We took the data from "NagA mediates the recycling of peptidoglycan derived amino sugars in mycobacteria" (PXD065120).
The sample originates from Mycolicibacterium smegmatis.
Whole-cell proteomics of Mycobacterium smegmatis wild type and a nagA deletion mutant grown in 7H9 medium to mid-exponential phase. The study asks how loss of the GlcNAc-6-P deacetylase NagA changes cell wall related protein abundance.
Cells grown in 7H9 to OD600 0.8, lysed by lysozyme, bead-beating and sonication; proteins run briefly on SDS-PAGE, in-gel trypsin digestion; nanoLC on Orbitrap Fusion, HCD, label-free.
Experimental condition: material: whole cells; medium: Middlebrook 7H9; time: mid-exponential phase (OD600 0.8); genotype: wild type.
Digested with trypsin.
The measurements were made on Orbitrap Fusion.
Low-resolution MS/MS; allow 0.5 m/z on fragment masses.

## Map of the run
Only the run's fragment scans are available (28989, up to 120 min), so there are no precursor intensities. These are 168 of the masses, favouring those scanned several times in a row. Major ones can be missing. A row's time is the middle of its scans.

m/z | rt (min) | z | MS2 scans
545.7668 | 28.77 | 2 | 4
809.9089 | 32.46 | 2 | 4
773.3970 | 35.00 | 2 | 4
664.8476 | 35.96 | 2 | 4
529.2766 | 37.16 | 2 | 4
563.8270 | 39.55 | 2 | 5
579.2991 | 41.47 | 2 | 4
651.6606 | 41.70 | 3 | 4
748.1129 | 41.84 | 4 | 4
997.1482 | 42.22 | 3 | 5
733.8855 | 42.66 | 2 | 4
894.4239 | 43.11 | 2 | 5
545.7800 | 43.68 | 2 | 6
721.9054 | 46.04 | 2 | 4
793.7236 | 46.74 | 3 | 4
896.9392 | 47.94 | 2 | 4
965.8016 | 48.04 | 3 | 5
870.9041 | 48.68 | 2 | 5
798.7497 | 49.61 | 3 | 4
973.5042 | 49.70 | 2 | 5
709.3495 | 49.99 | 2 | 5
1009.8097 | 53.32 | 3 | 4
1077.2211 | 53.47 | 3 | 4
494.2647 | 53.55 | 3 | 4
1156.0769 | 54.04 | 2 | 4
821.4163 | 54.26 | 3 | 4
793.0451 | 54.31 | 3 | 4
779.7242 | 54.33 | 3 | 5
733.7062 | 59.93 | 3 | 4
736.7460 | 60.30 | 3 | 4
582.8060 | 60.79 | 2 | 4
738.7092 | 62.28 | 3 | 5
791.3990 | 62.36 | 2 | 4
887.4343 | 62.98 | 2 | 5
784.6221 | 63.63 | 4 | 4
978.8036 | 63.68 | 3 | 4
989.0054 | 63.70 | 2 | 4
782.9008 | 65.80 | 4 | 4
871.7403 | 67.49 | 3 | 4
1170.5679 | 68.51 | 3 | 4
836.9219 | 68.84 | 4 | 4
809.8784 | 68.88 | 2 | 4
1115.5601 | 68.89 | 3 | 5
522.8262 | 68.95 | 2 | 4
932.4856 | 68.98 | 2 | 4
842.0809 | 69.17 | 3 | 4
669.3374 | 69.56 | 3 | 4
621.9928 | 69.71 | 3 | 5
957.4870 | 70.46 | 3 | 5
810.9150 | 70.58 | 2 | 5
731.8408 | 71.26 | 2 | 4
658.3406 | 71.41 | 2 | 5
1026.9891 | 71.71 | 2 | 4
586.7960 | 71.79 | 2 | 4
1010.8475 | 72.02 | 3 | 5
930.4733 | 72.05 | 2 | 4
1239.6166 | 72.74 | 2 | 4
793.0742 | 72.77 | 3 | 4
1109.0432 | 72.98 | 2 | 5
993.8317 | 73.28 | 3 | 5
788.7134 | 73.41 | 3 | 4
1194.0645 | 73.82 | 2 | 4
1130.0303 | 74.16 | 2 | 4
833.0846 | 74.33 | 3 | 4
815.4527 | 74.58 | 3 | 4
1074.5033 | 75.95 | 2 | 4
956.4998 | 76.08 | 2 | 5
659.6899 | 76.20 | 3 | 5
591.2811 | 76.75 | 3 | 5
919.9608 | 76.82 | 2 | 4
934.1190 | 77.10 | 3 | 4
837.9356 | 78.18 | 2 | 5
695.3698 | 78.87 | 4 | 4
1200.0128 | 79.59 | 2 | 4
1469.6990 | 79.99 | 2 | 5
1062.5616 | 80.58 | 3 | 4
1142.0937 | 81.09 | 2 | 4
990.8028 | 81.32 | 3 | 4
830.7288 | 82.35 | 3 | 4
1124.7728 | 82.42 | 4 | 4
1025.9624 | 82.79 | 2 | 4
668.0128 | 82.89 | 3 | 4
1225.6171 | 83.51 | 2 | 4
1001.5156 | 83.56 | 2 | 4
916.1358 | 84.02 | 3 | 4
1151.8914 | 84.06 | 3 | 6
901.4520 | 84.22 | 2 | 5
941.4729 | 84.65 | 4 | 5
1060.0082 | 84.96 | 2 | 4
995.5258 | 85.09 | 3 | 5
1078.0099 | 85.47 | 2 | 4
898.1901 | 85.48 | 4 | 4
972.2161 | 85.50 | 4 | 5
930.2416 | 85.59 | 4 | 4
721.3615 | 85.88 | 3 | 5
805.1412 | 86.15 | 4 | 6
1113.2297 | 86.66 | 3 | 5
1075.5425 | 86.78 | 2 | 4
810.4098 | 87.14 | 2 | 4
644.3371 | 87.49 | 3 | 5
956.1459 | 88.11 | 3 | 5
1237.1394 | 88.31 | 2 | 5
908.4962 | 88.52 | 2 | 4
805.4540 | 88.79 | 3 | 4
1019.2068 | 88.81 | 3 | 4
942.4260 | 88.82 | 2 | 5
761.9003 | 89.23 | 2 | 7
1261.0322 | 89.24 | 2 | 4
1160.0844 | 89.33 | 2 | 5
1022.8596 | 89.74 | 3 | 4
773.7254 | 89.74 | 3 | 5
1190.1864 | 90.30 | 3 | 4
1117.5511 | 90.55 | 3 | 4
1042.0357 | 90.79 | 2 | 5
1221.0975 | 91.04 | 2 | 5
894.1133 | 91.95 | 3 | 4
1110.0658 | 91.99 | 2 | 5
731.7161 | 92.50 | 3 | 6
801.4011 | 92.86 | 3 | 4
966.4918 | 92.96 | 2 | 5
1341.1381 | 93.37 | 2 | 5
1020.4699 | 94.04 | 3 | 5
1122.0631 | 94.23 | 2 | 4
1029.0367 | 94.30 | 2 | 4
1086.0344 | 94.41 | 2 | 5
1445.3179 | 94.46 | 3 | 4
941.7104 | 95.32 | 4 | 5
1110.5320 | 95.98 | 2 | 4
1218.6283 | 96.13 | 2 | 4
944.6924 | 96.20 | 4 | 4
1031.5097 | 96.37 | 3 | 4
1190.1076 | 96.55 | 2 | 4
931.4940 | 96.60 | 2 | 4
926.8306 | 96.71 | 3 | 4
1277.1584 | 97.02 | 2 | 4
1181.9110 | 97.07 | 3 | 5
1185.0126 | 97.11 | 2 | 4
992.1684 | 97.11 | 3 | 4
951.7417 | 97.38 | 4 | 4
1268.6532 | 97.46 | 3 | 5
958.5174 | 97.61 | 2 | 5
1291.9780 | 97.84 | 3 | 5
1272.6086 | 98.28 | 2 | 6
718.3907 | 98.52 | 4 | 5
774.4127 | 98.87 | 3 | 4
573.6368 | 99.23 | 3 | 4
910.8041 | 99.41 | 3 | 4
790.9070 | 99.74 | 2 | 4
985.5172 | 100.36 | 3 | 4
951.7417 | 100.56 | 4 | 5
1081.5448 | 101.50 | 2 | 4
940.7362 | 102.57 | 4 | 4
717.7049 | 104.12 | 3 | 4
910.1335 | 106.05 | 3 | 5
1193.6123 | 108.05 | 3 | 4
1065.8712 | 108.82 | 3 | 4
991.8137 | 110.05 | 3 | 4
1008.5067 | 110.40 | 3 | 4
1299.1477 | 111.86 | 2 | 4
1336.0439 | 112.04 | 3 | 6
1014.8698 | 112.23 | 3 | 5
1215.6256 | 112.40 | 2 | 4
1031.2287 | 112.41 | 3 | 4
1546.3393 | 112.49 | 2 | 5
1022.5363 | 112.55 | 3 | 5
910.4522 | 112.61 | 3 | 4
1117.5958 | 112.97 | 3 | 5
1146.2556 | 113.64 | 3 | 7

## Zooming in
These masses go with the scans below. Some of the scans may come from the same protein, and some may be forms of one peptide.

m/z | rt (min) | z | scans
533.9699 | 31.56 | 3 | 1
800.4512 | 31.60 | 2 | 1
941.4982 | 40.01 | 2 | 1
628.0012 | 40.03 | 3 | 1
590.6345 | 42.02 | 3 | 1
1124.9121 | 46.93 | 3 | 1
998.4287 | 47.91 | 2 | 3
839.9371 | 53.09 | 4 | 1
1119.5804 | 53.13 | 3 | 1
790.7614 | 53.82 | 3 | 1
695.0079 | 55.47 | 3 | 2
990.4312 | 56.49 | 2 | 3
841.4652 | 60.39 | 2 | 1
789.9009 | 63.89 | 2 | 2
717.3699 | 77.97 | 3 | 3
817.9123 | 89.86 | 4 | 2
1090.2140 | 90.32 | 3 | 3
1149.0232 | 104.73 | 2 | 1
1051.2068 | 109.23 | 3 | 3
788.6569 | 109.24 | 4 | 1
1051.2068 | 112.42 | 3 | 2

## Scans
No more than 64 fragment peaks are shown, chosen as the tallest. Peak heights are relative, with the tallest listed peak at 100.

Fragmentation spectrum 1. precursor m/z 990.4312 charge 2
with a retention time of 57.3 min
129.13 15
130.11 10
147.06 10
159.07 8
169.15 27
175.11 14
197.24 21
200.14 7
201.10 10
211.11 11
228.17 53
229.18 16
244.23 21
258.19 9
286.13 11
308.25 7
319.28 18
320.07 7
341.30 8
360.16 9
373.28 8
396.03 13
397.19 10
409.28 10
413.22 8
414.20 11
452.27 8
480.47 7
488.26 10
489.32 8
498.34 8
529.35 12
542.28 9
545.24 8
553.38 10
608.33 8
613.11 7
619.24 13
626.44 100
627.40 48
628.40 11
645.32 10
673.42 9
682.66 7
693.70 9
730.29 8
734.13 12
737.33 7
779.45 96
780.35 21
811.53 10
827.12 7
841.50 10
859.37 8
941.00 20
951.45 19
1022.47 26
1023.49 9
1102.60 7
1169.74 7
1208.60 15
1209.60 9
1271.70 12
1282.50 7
Assignment: VPMGSDGGAWAGDPETNYR
Reliability: 99%
From: Acetyl-CoA acetyltransferase (MSMEG_5721, A0R466)
Peaks accounted for: 159.07 is Imm-W | 169.15 is a2 | 175.11 is y1 | 197.24 is b2 | 452.27 is y3 | 553.38 is y4 | 626.44 is b7-H2O | 627.40 is b7-H2O 13C | 673.42 is a8 | 779.45 is y6 | 780.35 is y6 13C | 827.12 is y16++ | 941.00 is y18++ | 951.45 is y8 | 1022.47 is y9 | 1023.49 is y9 13C | 1208.60 is y10 | 1209.60 is y10 13C

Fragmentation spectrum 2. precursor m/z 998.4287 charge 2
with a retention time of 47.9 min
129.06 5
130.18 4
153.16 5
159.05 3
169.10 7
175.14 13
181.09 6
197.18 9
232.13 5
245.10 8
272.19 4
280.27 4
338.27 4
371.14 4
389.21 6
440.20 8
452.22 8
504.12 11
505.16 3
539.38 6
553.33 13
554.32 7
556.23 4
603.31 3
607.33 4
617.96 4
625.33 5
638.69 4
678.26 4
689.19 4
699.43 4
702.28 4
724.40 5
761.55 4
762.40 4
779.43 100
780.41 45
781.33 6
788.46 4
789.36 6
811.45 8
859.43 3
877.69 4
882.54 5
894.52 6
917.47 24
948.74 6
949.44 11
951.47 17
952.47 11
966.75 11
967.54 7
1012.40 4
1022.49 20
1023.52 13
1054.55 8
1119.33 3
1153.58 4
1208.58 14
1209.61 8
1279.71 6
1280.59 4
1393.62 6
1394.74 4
Compared with scan 1, this peptide measures about 16.00 Da heavier. Recurring here: scan 1's b2, y1, y3, y4, y6, y8, y9 and y10.
Assignment: VPM[Oxidation]GSDGGAWAGDPETNYR
Reliability: 99%
From: Acetyl-CoA acetyltransferase (MSMEG_5721, A0R466)
Peaks accounted for: 159.05 is Imm-W | 169.10 is a2 | 175.14 is y1 | 197.18 is b2 | 338.27 is y2 | 452.22 is y3 | 553.33 is y4 | 603.31 is b6 | 699.43 is b8-H2O | 762.40 is y6-NH3 | 779.43 is y6 | 780.41 is y6 13C | 788.46 is b9 | 894.52 is y7 | 951.47 is y8 | 952.47 is y8 13C | 1022.49 is y9 | 1023.52 is y9 13C | 1208.58 is y10 | 1209.61 is y10 13C | 1279.71 is y11 | 1280.59 is y11 13C | 1393.62 is y13 | 1394.74 is y13 13C

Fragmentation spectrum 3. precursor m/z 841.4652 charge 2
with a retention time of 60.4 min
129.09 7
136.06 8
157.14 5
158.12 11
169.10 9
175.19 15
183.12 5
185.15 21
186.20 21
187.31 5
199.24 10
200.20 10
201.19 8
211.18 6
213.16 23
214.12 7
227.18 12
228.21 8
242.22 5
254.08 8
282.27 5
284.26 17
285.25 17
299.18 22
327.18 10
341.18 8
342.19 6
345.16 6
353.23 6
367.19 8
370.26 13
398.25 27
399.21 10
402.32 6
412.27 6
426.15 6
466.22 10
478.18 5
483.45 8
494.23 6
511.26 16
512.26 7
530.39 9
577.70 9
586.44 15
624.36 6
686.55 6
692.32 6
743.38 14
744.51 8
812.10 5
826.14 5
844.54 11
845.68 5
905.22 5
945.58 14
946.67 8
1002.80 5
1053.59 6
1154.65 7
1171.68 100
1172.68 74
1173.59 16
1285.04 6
Assignment: LVANLPETTGGVQLNR
Reliability: 99%
From: Acetyl-CoA acetyltransferase (MSMEG_5721, A0R466)
Peaks accounted for: 157.14 is y1-H2O | 158.12 is y1-NH3 | 175.19 is y1 | 185.15 is a2 | 213.16 is b2 | 284.26 is b3 | 370.26 is a4 | 398.25 is b4 | 399.21 is b4 13C | 402.32 is y3 | 483.45 is a5 | 494.23 is b5-NH3 | 511.26 is b5 | 530.39 is y4 | 586.44 is y11++ | 686.55 is y6 | 743.38 is y7 | 744.51 is y7 13C | 844.54 is y8 | 845.68 is y8 13C | 945.58 is y9 | 946.67 is y9 13C | 1053.59 is b11 | 1154.65 is y11-NH3 | 1171.68 is y11 | 1172.68 is y11 13C

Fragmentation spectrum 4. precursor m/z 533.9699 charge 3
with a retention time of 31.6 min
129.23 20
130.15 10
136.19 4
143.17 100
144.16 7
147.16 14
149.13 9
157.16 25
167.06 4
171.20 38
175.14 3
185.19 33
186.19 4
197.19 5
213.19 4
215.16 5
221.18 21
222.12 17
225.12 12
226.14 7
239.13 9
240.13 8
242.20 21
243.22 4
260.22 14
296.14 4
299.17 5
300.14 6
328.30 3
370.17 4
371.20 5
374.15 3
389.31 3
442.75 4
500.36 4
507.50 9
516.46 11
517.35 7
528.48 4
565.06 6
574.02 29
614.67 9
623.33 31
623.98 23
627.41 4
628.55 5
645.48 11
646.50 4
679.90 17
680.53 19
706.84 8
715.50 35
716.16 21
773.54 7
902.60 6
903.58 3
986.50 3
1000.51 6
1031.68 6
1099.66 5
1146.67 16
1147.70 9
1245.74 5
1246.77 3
Assignment: GLALVDEEKKQELK
Reliability: 99%
From: Ribonucleoside-diphosphate reductase subunit beta (nrdF2, I7FIW0)
Peaks accounted for: 129.23 is y1-H2O | 143.17 is a2 | 147.16 is y1 | 171.20 is b2 | 242.20 is b3 | 260.22 is y2 | 371.20 is y3-H2O | 389.31 is y3 | 500.36 is y4-NH3 | 507.50 is y8-H2O++ | 516.46 is y8++ | 574.02 is y9++ | 623.33 is y10++ | 627.41 is y5-H2O | 645.48 is y5 | 646.50 is y5 13C | 679.90 is y11++ | 715.50 is y12++ | 773.54 is y6 | 902.60 is y7 | 903.58 is y7 13C | 1031.68 is y8 | 1146.67 is y9 | 1147.70 is y9 13C | 1245.74 is y10 | 1246.77 is y10 13C

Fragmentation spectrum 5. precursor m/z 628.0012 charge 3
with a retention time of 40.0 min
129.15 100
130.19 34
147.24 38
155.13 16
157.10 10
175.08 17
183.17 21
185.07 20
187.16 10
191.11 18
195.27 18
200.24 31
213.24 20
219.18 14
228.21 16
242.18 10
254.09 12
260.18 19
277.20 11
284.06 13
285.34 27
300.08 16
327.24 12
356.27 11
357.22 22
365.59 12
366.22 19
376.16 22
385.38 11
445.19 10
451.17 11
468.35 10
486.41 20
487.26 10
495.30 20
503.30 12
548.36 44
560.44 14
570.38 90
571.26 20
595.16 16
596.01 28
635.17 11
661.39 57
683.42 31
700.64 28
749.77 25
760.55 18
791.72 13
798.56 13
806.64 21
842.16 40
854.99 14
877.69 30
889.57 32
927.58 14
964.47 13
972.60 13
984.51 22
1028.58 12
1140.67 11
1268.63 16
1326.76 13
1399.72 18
Assignment: KAAIVMQYYRGDEPLK
Reliability: 99%
From: Ribonucleoside-diphosphate reductase subunit beta (nrdF2, I7FIW0)
Peaks accounted for: 129.15 is y1-H2O | 147.24 is y1 | 183.17 is b2-NH3 | 200.24 is b2 | 242.18 is y2-H2O or b5++ | 260.18 is y2 | 357.22 is y3 | 468.35 is y4-H2O | 486.41 is y4 | 635.17 is y10++ | 700.64 is y11++ | 806.64 is y13++ | 842.16 is y14++ | 877.69 is y15++ | 1140.67 is y9 | 1268.63 is y10 | 1399.72 is y11

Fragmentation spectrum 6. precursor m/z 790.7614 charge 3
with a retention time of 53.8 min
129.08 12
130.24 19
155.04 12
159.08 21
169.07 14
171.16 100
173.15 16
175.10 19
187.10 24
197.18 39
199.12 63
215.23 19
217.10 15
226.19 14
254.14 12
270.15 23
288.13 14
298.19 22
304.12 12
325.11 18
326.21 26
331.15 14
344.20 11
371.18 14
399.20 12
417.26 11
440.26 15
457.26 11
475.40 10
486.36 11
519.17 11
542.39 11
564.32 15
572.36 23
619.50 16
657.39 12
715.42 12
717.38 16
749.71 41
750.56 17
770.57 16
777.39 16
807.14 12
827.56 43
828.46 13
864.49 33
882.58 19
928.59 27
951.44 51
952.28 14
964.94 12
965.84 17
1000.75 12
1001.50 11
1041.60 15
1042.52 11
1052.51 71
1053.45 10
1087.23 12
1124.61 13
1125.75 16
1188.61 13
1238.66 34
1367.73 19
Assignment: VVATATSGADPVIM[Oxidation]LTGPTPATRK
Reliability: 99%
From: Acetyl-CoA acetyltransferase (MSMEG_5721, A0R466)
Peaks accounted for: 129.08 is y1-H2O | 171.16 is a2 | 199.12 is b2 | 270.15 is b3 | 371.18 is b4 | 457.26 is y4-H2O | 475.40 is y4 | 572.36 is y5 | 749.71 is y14++ | 770.57 is y7 | 807.14 is y15++ | 827.56 is y8 | 828.46 is y8 13C | 928.59 is y9 | 964.94 is y19++ | 1000.75 is y20++ | 1041.60 is y10 | 1042.52 is y10 13C | 1188.61 is y11

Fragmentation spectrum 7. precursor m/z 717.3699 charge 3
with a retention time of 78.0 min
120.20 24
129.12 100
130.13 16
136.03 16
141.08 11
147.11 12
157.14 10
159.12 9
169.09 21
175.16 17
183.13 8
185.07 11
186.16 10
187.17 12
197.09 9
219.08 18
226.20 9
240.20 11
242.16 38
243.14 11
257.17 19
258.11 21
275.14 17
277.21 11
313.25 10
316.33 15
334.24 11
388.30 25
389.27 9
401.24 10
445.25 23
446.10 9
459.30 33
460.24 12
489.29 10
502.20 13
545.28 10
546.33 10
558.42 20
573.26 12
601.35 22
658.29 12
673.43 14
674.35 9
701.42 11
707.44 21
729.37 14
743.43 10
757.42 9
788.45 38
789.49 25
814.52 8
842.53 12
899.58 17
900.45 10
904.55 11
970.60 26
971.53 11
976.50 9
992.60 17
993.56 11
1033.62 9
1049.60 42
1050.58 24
Assignment: LKPAFEGVGAMGGFDDVALQK
Reliability: 99%
From: Acetyl-CoA acetyltransferase (MSMEG_5721, A0R466)
Peaks accounted for: 120.20 is Imm-F | 129.12 is y1-H2O | 147.11 is y1 | 242.16 is b2 | 257.17 is y2-H2O | 275.14 is y2 | 388.30 is y3 | 389.27 is y3 13C | 459.30 is y4 | 460.24 is y4 13C | 558.42 is y5 | 673.43 is y6 | 743.43 is b7 | 788.45 is y7 | 789.49 is y7 13C | 814.52 is a8 | 842.53 is b8 | 899.58 is b9 | 900.45 is b9 13C | 970.60 is b10 | 971.53 is b10 13C | 992.60 is y9 | 993.56 is y9 13C | 1049.60 is y10 | 1050.58 is y10 13C

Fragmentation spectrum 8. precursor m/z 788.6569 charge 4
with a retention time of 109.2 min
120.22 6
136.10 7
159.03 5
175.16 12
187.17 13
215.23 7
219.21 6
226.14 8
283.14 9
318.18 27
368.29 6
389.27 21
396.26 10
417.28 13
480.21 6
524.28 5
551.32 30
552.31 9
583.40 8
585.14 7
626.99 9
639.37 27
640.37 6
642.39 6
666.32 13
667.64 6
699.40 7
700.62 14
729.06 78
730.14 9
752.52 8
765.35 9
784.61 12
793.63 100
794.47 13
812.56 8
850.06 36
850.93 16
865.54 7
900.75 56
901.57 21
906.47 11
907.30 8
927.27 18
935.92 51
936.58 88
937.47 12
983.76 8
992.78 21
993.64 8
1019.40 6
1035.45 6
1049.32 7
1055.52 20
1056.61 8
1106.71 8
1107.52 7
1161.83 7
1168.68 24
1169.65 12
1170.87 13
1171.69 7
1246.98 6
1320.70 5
Assignment: IGFVPQGIGADLIATIEGFSREDVDAYAAR
Reliability: 99%
From: Acetyl-CoA acetyltransferase (MSMEG_5721, A0R466)
Peaks accounted for: 120.22 is Imm-F | 136.10 is Imm-Y | 159.03 is y3++ | 175.16 is y1 | 318.18 is b3 | 389.27 is a4 | 417.28 is b4 | 480.21 is y4 | 551.32 is y5 | 552.31 is y5 13C | 583.40 is y10++ | 626.99 is y11++ | 642.39 is b6 | 666.32 is y6 | 699.40 is b7 | 700.62 is y12++ | 729.06 is y13++ | 765.35 is y7 | 793.63 is y14++ | 812.56 is b8 | 850.06 is y15++ | 900.75 is y16++ | 935.92 is y17++ | 992.78 is y18++ | 1049.32 is y19++ | 1055.52 is b11 | 1056.61 is b11 13C | 1106.71 is y20++ | 1168.68 is b12 | 1169.65 is b12 13C | 1170.87 is y22++

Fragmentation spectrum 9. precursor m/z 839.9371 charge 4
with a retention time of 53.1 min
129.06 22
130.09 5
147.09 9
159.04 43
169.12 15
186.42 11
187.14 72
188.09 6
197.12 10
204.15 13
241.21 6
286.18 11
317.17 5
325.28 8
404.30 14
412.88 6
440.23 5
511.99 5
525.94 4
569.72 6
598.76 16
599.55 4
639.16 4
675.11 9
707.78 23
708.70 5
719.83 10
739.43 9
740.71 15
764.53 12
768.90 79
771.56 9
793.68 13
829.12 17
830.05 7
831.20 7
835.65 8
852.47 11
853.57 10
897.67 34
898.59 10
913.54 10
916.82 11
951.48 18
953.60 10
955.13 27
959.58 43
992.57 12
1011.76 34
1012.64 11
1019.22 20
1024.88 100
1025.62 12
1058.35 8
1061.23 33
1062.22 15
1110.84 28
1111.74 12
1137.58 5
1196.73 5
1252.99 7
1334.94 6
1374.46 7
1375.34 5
Assignment: SVVPVKDQNGLVVLDHDEHMRPGTTVESLGK
Reliability: 99%
From: Acetyl-CoA acetyltransferase (MSMEG_5721, A0R466)
Peaks accounted for: 129.06 is y1-H2O | 147.09 is y1 | 159.04 is a2 | 169.12 is b2-H2O | 187.14 is b2 | 204.15 is y2 | 286.18 is b3 | 317.17 is y3 | 404.30 is y4 | 598.76 is y16+++ | 707.78 is y19+++ | 771.56 is y14++ | 829.12 is y15++ | 897.67 is y16++ | 916.82 is y25+++ | 955.13 is y17++ | 959.58 is y26+++ | 992.57 is y27+++ | 1011.76 is y18++ | 1024.88 is y28+++ | 1061.23 is y19++ | 1110.84 is y20++ | 1137.58 is b11 | 1374.46 is y25++

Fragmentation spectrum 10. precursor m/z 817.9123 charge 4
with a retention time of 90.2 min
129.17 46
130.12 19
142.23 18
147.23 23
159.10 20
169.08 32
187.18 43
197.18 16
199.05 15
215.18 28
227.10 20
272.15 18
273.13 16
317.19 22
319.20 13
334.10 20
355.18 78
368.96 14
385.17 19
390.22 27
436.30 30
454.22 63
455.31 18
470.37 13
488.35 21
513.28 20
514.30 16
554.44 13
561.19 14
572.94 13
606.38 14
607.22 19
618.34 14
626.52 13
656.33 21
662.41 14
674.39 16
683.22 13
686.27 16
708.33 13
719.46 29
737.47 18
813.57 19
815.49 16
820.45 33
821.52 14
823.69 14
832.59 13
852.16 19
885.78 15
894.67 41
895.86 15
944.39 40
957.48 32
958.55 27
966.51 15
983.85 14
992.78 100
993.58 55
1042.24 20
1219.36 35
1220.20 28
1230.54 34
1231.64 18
Assignment: LTGNFWLPEKVPVSNDIQSWHTLTDNEK
Reliability: 99%
From: Ribonucleoside-diphosphate reductase subunit beta (nrdF2, I7FIW0)
Peaks accounted for: 129.17 is y1-H2O | 147.23 is y1 | 159.10 is Imm-W | 187.18 is a2 | 197.18 is b2-H2O | 215.18 is b2 | 272.15 is b3 | 390.22 is y3 | 606.38 is y5 | 719.46 is y6 or b6 | 815.49 is b7-NH3 | 820.45 is y7 | 821.52 is y7 13C | 832.59 is b7 | 894.67 is y15++ | 944.39 is y16++ | 957.48 is y8 | 992.78 is y17++ | 1042.24 is y18++ | 1219.36 is y21++ | 1230.54 is y10 | 1231.64 is y10 13C

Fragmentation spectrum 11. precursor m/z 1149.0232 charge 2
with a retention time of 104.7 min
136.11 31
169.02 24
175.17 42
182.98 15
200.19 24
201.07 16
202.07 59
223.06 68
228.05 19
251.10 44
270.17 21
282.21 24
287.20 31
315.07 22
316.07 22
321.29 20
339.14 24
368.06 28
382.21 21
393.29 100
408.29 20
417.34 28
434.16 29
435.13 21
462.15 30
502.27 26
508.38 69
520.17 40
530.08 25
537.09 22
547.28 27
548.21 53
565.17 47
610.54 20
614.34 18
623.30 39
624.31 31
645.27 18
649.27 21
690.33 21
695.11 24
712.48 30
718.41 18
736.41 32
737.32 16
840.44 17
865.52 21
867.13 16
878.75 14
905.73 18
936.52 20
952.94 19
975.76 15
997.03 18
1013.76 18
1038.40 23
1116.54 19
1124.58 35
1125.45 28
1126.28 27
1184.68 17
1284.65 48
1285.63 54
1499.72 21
Assignment: SYSNIFSTLC[Carbamidomethyl]STAEIDDAFR
Reliability: 99%
From: Ribonucleoside-diphosphate reductase subunit beta (nrdF2, I7FIW0)
Peaks accounted for: 136.11 is Imm-Y | 175.17 is y1 | 223.06 is a2 | 251.10 is b2 | 393.29 is y3 | 434.16 is b4-H2O | 508.38 is y4 | 547.28 is b5-H2O | 548.21 is b5-NH3 | 565.17 is b5 | 623.30 is y5 | 712.48 is b6 | 718.41 is y6-H2O | 736.41 is y6 | 737.32 is y6 13C | 865.52 is y7 | 867.13 is y15++ | 936.52 is y8 | 1124.58 is y10 | 1125.45 is y10 13C | 1284.65 is y11

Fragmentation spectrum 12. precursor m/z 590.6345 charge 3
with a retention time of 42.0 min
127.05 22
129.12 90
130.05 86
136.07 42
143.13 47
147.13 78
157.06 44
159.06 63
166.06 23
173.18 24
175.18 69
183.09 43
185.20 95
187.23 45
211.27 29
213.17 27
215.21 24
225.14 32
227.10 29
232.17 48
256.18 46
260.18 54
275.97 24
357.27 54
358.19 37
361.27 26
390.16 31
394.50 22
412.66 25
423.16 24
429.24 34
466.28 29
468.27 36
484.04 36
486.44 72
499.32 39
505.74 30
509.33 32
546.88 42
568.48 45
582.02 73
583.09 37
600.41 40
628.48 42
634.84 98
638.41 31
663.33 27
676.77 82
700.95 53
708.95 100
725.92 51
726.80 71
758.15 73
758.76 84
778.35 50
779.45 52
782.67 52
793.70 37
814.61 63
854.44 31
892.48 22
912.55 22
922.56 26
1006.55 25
Compared with scan 5, this peptide measures about 112.10 Da lighter. Recurring here: that scan's y1, y2, y3, y4 and y10++.
Assignment: AAIVM[Oxidation]QYYRGDEPLK
Reliability: 99%
From: Ribonucleoside-diphosphate reductase subunit beta (nrdF2, I7FIW0)
Peaks accounted for: 129.12 is y1-H2O | 136.07 is Imm-Y | 143.13 is b2 | 147.13 is y1 | 256.18 is b3 | 260.18 is y2 | 357.27 is y3 | 486.44 is y4 | 505.74 is y12+++ | 634.84 is y10++ | 758.15 is y12++ | 814.61 is y13++ or y7

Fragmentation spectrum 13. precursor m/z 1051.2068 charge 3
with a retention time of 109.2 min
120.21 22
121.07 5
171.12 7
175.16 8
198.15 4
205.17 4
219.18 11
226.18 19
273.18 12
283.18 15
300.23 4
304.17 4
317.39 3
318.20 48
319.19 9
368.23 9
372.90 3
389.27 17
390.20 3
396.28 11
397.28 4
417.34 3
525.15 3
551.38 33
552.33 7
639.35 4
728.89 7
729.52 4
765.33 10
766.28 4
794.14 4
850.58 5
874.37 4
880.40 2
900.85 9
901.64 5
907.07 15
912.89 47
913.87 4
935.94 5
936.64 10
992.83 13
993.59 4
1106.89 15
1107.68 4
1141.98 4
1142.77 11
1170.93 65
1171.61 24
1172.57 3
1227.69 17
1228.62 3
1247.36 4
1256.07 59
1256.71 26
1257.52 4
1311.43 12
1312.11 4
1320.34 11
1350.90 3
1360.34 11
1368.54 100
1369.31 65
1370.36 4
The same neutral mass as scan 8, in a different charge state and at about the same time. Recurring here: scan 8's y5, y7, y13++, y16++, y17++, y18++, y20++ and y22++.
Assignment: IGFVPQGIGADLIATIEGFSREDVDAYAAR
Reliability: 99%
From: Acetyl-CoA acetyltransferase (MSMEG_5721, A0R466)
Peaks accounted for: 120.21 is Imm-F | 171.12 is b2 | 175.16 is y1 | 317.39 is y3 | 318.20 is b3 | 389.27 is a4 | 417.34 is b4 | 551.38 is y5 | 552.33 is y5 13C | 728.89 is y13++ | 765.33 is y7 | 766.28 is y7 13C | 880.40 is y8 | 900.85 is y16++ | 912.89 is y26+++ | 935.94 is y17++ | 992.83 is y18++ | 1106.89 is y20++ | 1141.98 is y21++ | 1170.93 is y22++ | 1256.07 is y24++ | 1368.54 is y26++

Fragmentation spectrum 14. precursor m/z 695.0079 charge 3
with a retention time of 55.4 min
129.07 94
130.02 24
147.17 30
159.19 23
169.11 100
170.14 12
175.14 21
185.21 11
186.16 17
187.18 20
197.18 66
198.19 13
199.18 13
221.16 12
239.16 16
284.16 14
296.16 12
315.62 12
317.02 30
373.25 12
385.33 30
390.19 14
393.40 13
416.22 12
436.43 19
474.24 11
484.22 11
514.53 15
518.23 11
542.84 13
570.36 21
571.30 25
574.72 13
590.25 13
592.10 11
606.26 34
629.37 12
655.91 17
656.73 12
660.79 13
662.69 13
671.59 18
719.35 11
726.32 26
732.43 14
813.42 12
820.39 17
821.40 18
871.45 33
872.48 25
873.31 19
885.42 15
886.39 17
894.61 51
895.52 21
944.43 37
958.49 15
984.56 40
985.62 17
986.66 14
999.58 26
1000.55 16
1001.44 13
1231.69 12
Against scan 10, this peptide measures about 1185.62 Da lighter. The peaks in common include that scan's y1, y3, y5, y7, y15++ and y16++.
Assignment: VPVSNDIQSWHTLTDNEK
Reliability: 90%
From: Ribonucleoside-diphosphate reductase subunit beta (nrdF2, I7FIW0)
Peaks accounted for: 129.07 is y1-H2O | 147.17 is y1 | 159.19 is Imm-W | 169.11 is a2 | 197.18 is b2 | 296.16 is b3 | 373.25 is y3-NH3 | 390.19 is y3 | 606.26 is y5 | 719.35 is y6 | 820.39 is y7 | 894.61 is y15++ | 944.43 is y16++

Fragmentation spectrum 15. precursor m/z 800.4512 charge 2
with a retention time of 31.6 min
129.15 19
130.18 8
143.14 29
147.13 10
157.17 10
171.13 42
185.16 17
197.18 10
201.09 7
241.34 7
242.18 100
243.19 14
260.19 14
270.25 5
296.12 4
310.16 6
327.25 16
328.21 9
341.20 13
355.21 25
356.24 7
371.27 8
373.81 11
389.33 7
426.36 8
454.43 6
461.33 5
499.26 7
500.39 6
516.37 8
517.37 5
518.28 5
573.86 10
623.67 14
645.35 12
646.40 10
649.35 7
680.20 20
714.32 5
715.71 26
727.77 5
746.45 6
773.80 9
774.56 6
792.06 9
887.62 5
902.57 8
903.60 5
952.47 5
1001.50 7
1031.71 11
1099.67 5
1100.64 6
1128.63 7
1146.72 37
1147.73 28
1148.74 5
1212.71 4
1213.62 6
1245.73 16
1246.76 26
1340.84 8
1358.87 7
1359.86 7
Same neutral mass as scan 4, at another charge and at about the same time. Shared peaks include that scan's y8, y8++, y9, y9++, y10, y10++, y11++ and y12++.
Assignment: GLALVDEEKKQELK
Reliability: 99%
From: Ribonucleoside-diphosphate reductase subunit beta (nrdF2, I7FIW0)
Peaks accounted for: 129.15 is y1-H2O | 143.14 is a2 | 147.13 is y1 | 171.13 is b2 | 242.18 is b3 | 260.19 is y2 | 327.25 is a4 | 355.21 is b4 | 356.24 is b4 13C | 371.27 is y3-H2O | 389.33 is y3 | 426.36 is a5 | 454.43 is b5 | 499.26 is y4-H2O | 516.37 is y8++ | 573.86 is y9++ | 623.67 is y10++ | 645.35 is y5 | 680.20 is y11++ | 715.71 is y12++ | 902.57 is y7 | 903.60 is y7 13C | 1031.71 is y8 | 1128.63 is y9-H2O | 1146.72 is y9 | 1147.73 is y9 13C | 1245.73 is y10 | 1340.84 is b12 or y11-H2O | 1358.87 is y11 | 1359.86 is y11 13C

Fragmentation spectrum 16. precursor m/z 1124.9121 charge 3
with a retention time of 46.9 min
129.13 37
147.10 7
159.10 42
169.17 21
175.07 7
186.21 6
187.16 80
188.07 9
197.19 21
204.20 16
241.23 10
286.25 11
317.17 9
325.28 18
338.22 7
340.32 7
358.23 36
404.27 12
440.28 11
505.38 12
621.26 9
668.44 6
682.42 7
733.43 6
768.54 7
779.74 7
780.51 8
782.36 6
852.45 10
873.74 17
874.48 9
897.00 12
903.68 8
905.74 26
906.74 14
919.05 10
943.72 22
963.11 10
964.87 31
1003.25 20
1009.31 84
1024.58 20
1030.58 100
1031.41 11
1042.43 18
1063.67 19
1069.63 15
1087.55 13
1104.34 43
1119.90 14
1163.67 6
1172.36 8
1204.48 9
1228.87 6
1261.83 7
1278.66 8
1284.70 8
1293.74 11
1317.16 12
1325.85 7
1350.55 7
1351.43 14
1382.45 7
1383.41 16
Compared with scan 9, the neutral mass is about 16.00 Da heavier. Recurring here: scan 9's b2, b3, y1, y2, y3 and y4. Shifted by that mass, divided by the ion's charge: scan 9's y14++ to 779.74, y16++ to 905.74, y17++ to 963.11, y25++ to 1382.45, y26+++ to 964.87.
Assignment: SVVPVKDQNGLVVLDHDEHM[Oxidation]RPGTTVESLGK
Reliability: 90%
From: Acetyl-CoA acetyltransferase (MSMEG_5721, A0R466)
Peaks accounted for: 129.13 is y1-H2O | 147.10 is y1 | 159.10 is a2 | 169.17 is b2-H2O | 186.21 is y2-H2O | 187.16 is b2 | 204.20 is y2 | 286.25 is b3 | 317.17 is y3 | 404.27 is y4 | 668.44 is b13++ | 733.43 is y7 | 779.74 is y14++ | 782.36 is b15++ | 874.48 is y9-NH3 | 905.74 is y16++ | 963.11 is y17++ | 964.87 is y26+++ | 1024.58 is b10 | 1382.45 is y25++

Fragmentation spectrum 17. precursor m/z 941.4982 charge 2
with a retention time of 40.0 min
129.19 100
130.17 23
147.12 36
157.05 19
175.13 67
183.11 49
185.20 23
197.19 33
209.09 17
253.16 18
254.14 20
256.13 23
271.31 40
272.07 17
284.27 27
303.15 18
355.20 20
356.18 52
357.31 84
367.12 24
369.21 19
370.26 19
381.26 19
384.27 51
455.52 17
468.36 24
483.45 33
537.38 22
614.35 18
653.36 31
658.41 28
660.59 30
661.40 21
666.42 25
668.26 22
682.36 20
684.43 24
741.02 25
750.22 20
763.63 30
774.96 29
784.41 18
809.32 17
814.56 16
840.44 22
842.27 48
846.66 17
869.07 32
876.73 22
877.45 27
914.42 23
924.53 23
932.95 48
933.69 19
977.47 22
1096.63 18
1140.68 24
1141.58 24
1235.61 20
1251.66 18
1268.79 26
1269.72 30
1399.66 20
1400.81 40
The same neutral mass as scan 5, in a different charge state and at about the same time. The peaks in common include scan 5's y1, y3, y9, y10, y11 and y14++.
Assignment: KAAIVMQYYRGDEPLK
Reliability: 99%
From: Ribonucleoside-diphosphate reductase subunit beta (nrdF2, I7FIW0)
Peaks accounted for: 129.19 is y1-H2O | 147.12 is y1 | 183.11 is b2-NH3 | 253.16 is b3-H2O | 254.14 is b3-NH3 | 271.31 is b3 | 357.31 is y3 | 367.12 is b4-NH3 | 384.27 is b4 | 455.52 is a5 | 468.36 is y4-H2O | 483.45 is b5 | 614.35 is b6 | 658.41 is y6 | 750.22 is y12++ | 763.63 is b13++ | 814.56 is y7 | 842.27 is y14++ | 877.45 is y15++ or a8 | 932.95 is precursor-H2O++ | 977.47 is y8 | 1140.68 is y9 | 1251.66 is y10-NH3 | 1268.79 is y10 | 1399.66 is y11

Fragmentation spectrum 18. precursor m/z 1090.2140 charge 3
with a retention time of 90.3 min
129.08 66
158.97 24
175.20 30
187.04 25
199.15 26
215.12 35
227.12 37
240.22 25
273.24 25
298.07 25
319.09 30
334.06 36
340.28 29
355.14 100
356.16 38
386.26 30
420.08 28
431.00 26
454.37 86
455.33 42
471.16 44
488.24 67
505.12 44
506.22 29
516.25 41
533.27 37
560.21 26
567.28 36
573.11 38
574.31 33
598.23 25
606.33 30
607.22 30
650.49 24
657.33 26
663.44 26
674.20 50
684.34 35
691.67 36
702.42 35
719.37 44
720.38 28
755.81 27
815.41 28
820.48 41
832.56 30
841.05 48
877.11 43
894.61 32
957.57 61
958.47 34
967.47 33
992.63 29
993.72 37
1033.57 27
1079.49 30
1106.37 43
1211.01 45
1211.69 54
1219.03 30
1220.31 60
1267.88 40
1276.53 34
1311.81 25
The same neutral mass as scan 10, in a different charge state and at about the same time. Recurring here: scan 10's b2, b7, y5, y7, y8, y15++, y17++ and y21++.
Assignment: LTGNFWLPEKVPVSNDIQSWHTLTDNEK
Reliability: 90%
From: Ribonucleoside-diphosphate reductase subunit beta (nrdF2, I7FIW0)
Peaks accounted for: 129.08 is y1-H2O | 158.97 is Imm-W | 215.12 is b2 | 386.26 is b4 | 505.12 is y4 | 516.25 is b5-NH3 | 533.27 is b5 | 606.33 is y5 | 719.37 is y6 or b6 | 815.41 is b7-NH3 | 820.48 is y7 | 832.56 is b7 | 894.61 is y15++ | 957.57 is y8 | 958.47 is y8 13C | 992.63 is y17++ | 1106.37 is y19++ | 1219.03 is y21++

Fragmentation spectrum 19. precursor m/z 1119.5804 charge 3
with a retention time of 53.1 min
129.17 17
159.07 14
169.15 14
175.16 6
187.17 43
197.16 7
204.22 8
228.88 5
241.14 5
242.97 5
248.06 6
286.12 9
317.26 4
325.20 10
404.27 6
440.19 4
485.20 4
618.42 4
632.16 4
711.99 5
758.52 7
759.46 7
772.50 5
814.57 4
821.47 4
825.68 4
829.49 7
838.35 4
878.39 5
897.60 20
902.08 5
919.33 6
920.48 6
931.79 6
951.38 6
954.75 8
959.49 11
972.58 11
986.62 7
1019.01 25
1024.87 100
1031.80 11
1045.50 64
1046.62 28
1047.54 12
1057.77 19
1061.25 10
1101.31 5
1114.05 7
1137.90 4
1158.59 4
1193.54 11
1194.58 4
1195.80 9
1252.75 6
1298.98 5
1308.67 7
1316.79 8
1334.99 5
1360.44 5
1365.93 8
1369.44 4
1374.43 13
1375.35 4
The same neutral mass as scan 9, at another charge and at about the same time. Recurring here: scan 9's y3, y4, y16++, y17++, y19++, y25++, y26+++ and y28+++.
Assignment: SVVPVKDQNGLVVLDHDEHMRPGTTVESLGK
Reliability: 99%
From: Acetyl-CoA acetyltransferase (MSMEG_5721, A0R466)
Peaks accounted for: 129.17 is y1-H2O | 159.07 is a2 or y3++ | 169.15 is b2-H2O | 187.17 is b2 | 204.22 is y2 | 286.12 is b3 | 317.26 is y3 | 404.27 is y4 | 897.60 is y16++ | 954.75 is y17++ | 959.49 is y26+++ | 1024.87 is y28+++ | 1057.77 is y29+++ | 1061.25 is y19++ | 1195.80 is y22++ | 1252.75 is y23++ | 1316.79 is y24++ | 1374.43 is y25++

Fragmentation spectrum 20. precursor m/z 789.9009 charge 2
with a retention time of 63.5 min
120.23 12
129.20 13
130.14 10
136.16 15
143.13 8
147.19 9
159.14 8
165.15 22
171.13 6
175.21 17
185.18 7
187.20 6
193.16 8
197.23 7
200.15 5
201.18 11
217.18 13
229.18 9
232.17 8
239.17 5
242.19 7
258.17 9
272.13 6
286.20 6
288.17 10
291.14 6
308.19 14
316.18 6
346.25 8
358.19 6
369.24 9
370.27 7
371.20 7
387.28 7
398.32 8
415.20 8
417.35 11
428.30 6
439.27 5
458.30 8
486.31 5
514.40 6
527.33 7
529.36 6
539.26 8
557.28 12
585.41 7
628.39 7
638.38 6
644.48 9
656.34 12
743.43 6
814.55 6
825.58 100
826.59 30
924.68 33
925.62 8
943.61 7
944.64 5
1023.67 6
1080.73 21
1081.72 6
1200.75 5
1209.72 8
Assignment: FC[Carbamidomethyl]ASGLEAVNIAAQK
Reliability: 90%
From: Acetyl-CoA acetyltransferase (MSMEG_5721, A0R466)
Peaks accounted for: 129.20 is y1-H2O | 147.19 is y1 | 258.17 is y2-NH3 | 308.19 is b2 | 346.25 is y3 | 417.35 is y4 | 557.28 is y11++ | 644.48 is y6 | 743.43 is y7 | 814.55 is y8 | 943.61 is y9 | 944.64 is y9 13C | 1200.75 is y12

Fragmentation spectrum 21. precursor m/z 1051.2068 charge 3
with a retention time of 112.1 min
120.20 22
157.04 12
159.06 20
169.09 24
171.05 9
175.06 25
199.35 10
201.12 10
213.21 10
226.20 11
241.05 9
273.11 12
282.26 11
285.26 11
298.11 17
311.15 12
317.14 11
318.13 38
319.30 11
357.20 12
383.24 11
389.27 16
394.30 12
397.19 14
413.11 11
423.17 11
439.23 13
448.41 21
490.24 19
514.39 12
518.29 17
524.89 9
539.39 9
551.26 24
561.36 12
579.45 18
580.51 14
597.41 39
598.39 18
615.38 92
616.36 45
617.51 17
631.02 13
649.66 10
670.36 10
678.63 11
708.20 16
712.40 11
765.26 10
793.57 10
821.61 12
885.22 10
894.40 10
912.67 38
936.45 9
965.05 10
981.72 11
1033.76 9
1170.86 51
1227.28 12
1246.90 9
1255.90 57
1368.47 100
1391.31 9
The same precursor as scan 13, but 3 min later. The peaks in common include scan 13's y1, y3, y5, y7, y22++, y24++, y26++ and y26+++.
Assignment: IGFVPQGIGADLIATIEGFSREDVDAYAAR
Reliability: 90%
From: Acetyl-CoA acetyltransferase (MSMEG_5721, A0R466)
Peaks accounted for: 120.20 is Imm-F | 157.04 is y1-H2O | 159.06 is y3++ | 171.05 is b2 | 175.06 is y1 | 317.14 is y3 | 318.13 is b3 | 383.24 is y7++ | 514.39 is b5 | 551.26 is y5 | 765.26 is y7 | 793.57 is y14++ | 912.67 is y26+++ | 1170.86 is y22++ | 1227.28 is y23++ | 1255.90 is y24++ | 1368.47 is y26++

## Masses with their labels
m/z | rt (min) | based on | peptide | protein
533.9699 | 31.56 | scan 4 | GLALVDEEKKQELK | nrdF2
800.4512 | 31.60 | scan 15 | GLALVDEEKKQELK | nrdF2
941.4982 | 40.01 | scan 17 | KAAIVMQYYRGDEPLK | nrdF2
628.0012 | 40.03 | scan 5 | KAAIVMQYYRGDEPLK | nrdF2
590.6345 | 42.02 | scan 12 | AAIVM[Oxidation]QYYRGDEPLK | nrdF2
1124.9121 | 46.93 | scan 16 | SVVPVKDQNGLVVLDHDEHM[Oxidation]RPGTTVESLGK | Acetyl-CoA acetyltransferase (A0R466)
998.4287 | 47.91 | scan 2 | VPM[Oxidation]GSDGGAWAGDPETNYR | Acetyl-CoA acetyltransferase (A0R466)
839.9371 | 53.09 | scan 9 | SVVPVKDQNGLVVLDHDEHMRPGTTVESLGK | Acetyl-CoA acetyltransferase (A0R466)
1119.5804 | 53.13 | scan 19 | SVVPVKDQNGLVVLDHDEHMRPGTTVESLGK | Acetyl-CoA acetyltransferase (A0R466)
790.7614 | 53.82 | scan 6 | VVATATSGADPVIM[Oxidation]LTGPTPATRK | Acetyl-CoA acetyltransferase (A0R466)
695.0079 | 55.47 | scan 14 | VPVSNDIQSWHTLTDNEK | nrdF2
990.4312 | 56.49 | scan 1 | VPMGSDGGAWAGDPETNYR | Acetyl-CoA acetyltransferase (A0R466)
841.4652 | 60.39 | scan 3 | LVANLPETTGGVQLNR | Acetyl-CoA acetyltransferase (A0R466)
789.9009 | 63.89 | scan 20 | FC[Carbamidomethyl]ASGLEAVNIAAQK | Acetyl-CoA acetyltransferase (A0R466)
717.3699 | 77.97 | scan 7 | LKPAFEGVGAMGGFDDVALQK | Acetyl-CoA acetyltransferase (A0R466)
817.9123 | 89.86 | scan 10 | LTGNFWLPEKVPVSNDIQSWHTLTDNEK | nrdF2
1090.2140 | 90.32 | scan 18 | LTGNFWLPEKVPVSNDIQSWHTLTDNEK | nrdF2
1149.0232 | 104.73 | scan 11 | SYSNIFSTLC[Carbamidomethyl]STAEIDDAFR | nrdF2
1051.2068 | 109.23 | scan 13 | IGFVPQGIGADLIATIEGFSREDVDAYAAR | Acetyl-CoA acetyltransferase (A0R466)
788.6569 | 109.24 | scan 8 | IGFVPQGIGADLIATIEGFSREDVDAYAAR | Acetyl-CoA acetyltransferase (A0R466)
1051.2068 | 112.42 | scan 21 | IGFVPQGIGADLIATIEGFSREDVDAYAAR | Acetyl-CoA acetyltransferase (A0R466)

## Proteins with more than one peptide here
- Scans 1, 2, 3, 6, 7, 8, 9, 13, 16, 19, 20 and 21: 7 peptides of Acetyl-CoA acetyltransferase (MSMEG_5721, A0R466). These scans cover residues 75-105, 125-173, 190-241 and 286-309 of its 403 residues.
- Scans 4, 5, 10, 11, 12, 14, 15, 17 and 18: 6 peptides of Ribonucleoside-diphosphate reductase subunit beta (nrdF2, I7FIW0). These scans cover residues 31-58, 109-128, 139-154 and 211-224 of its 324 residues.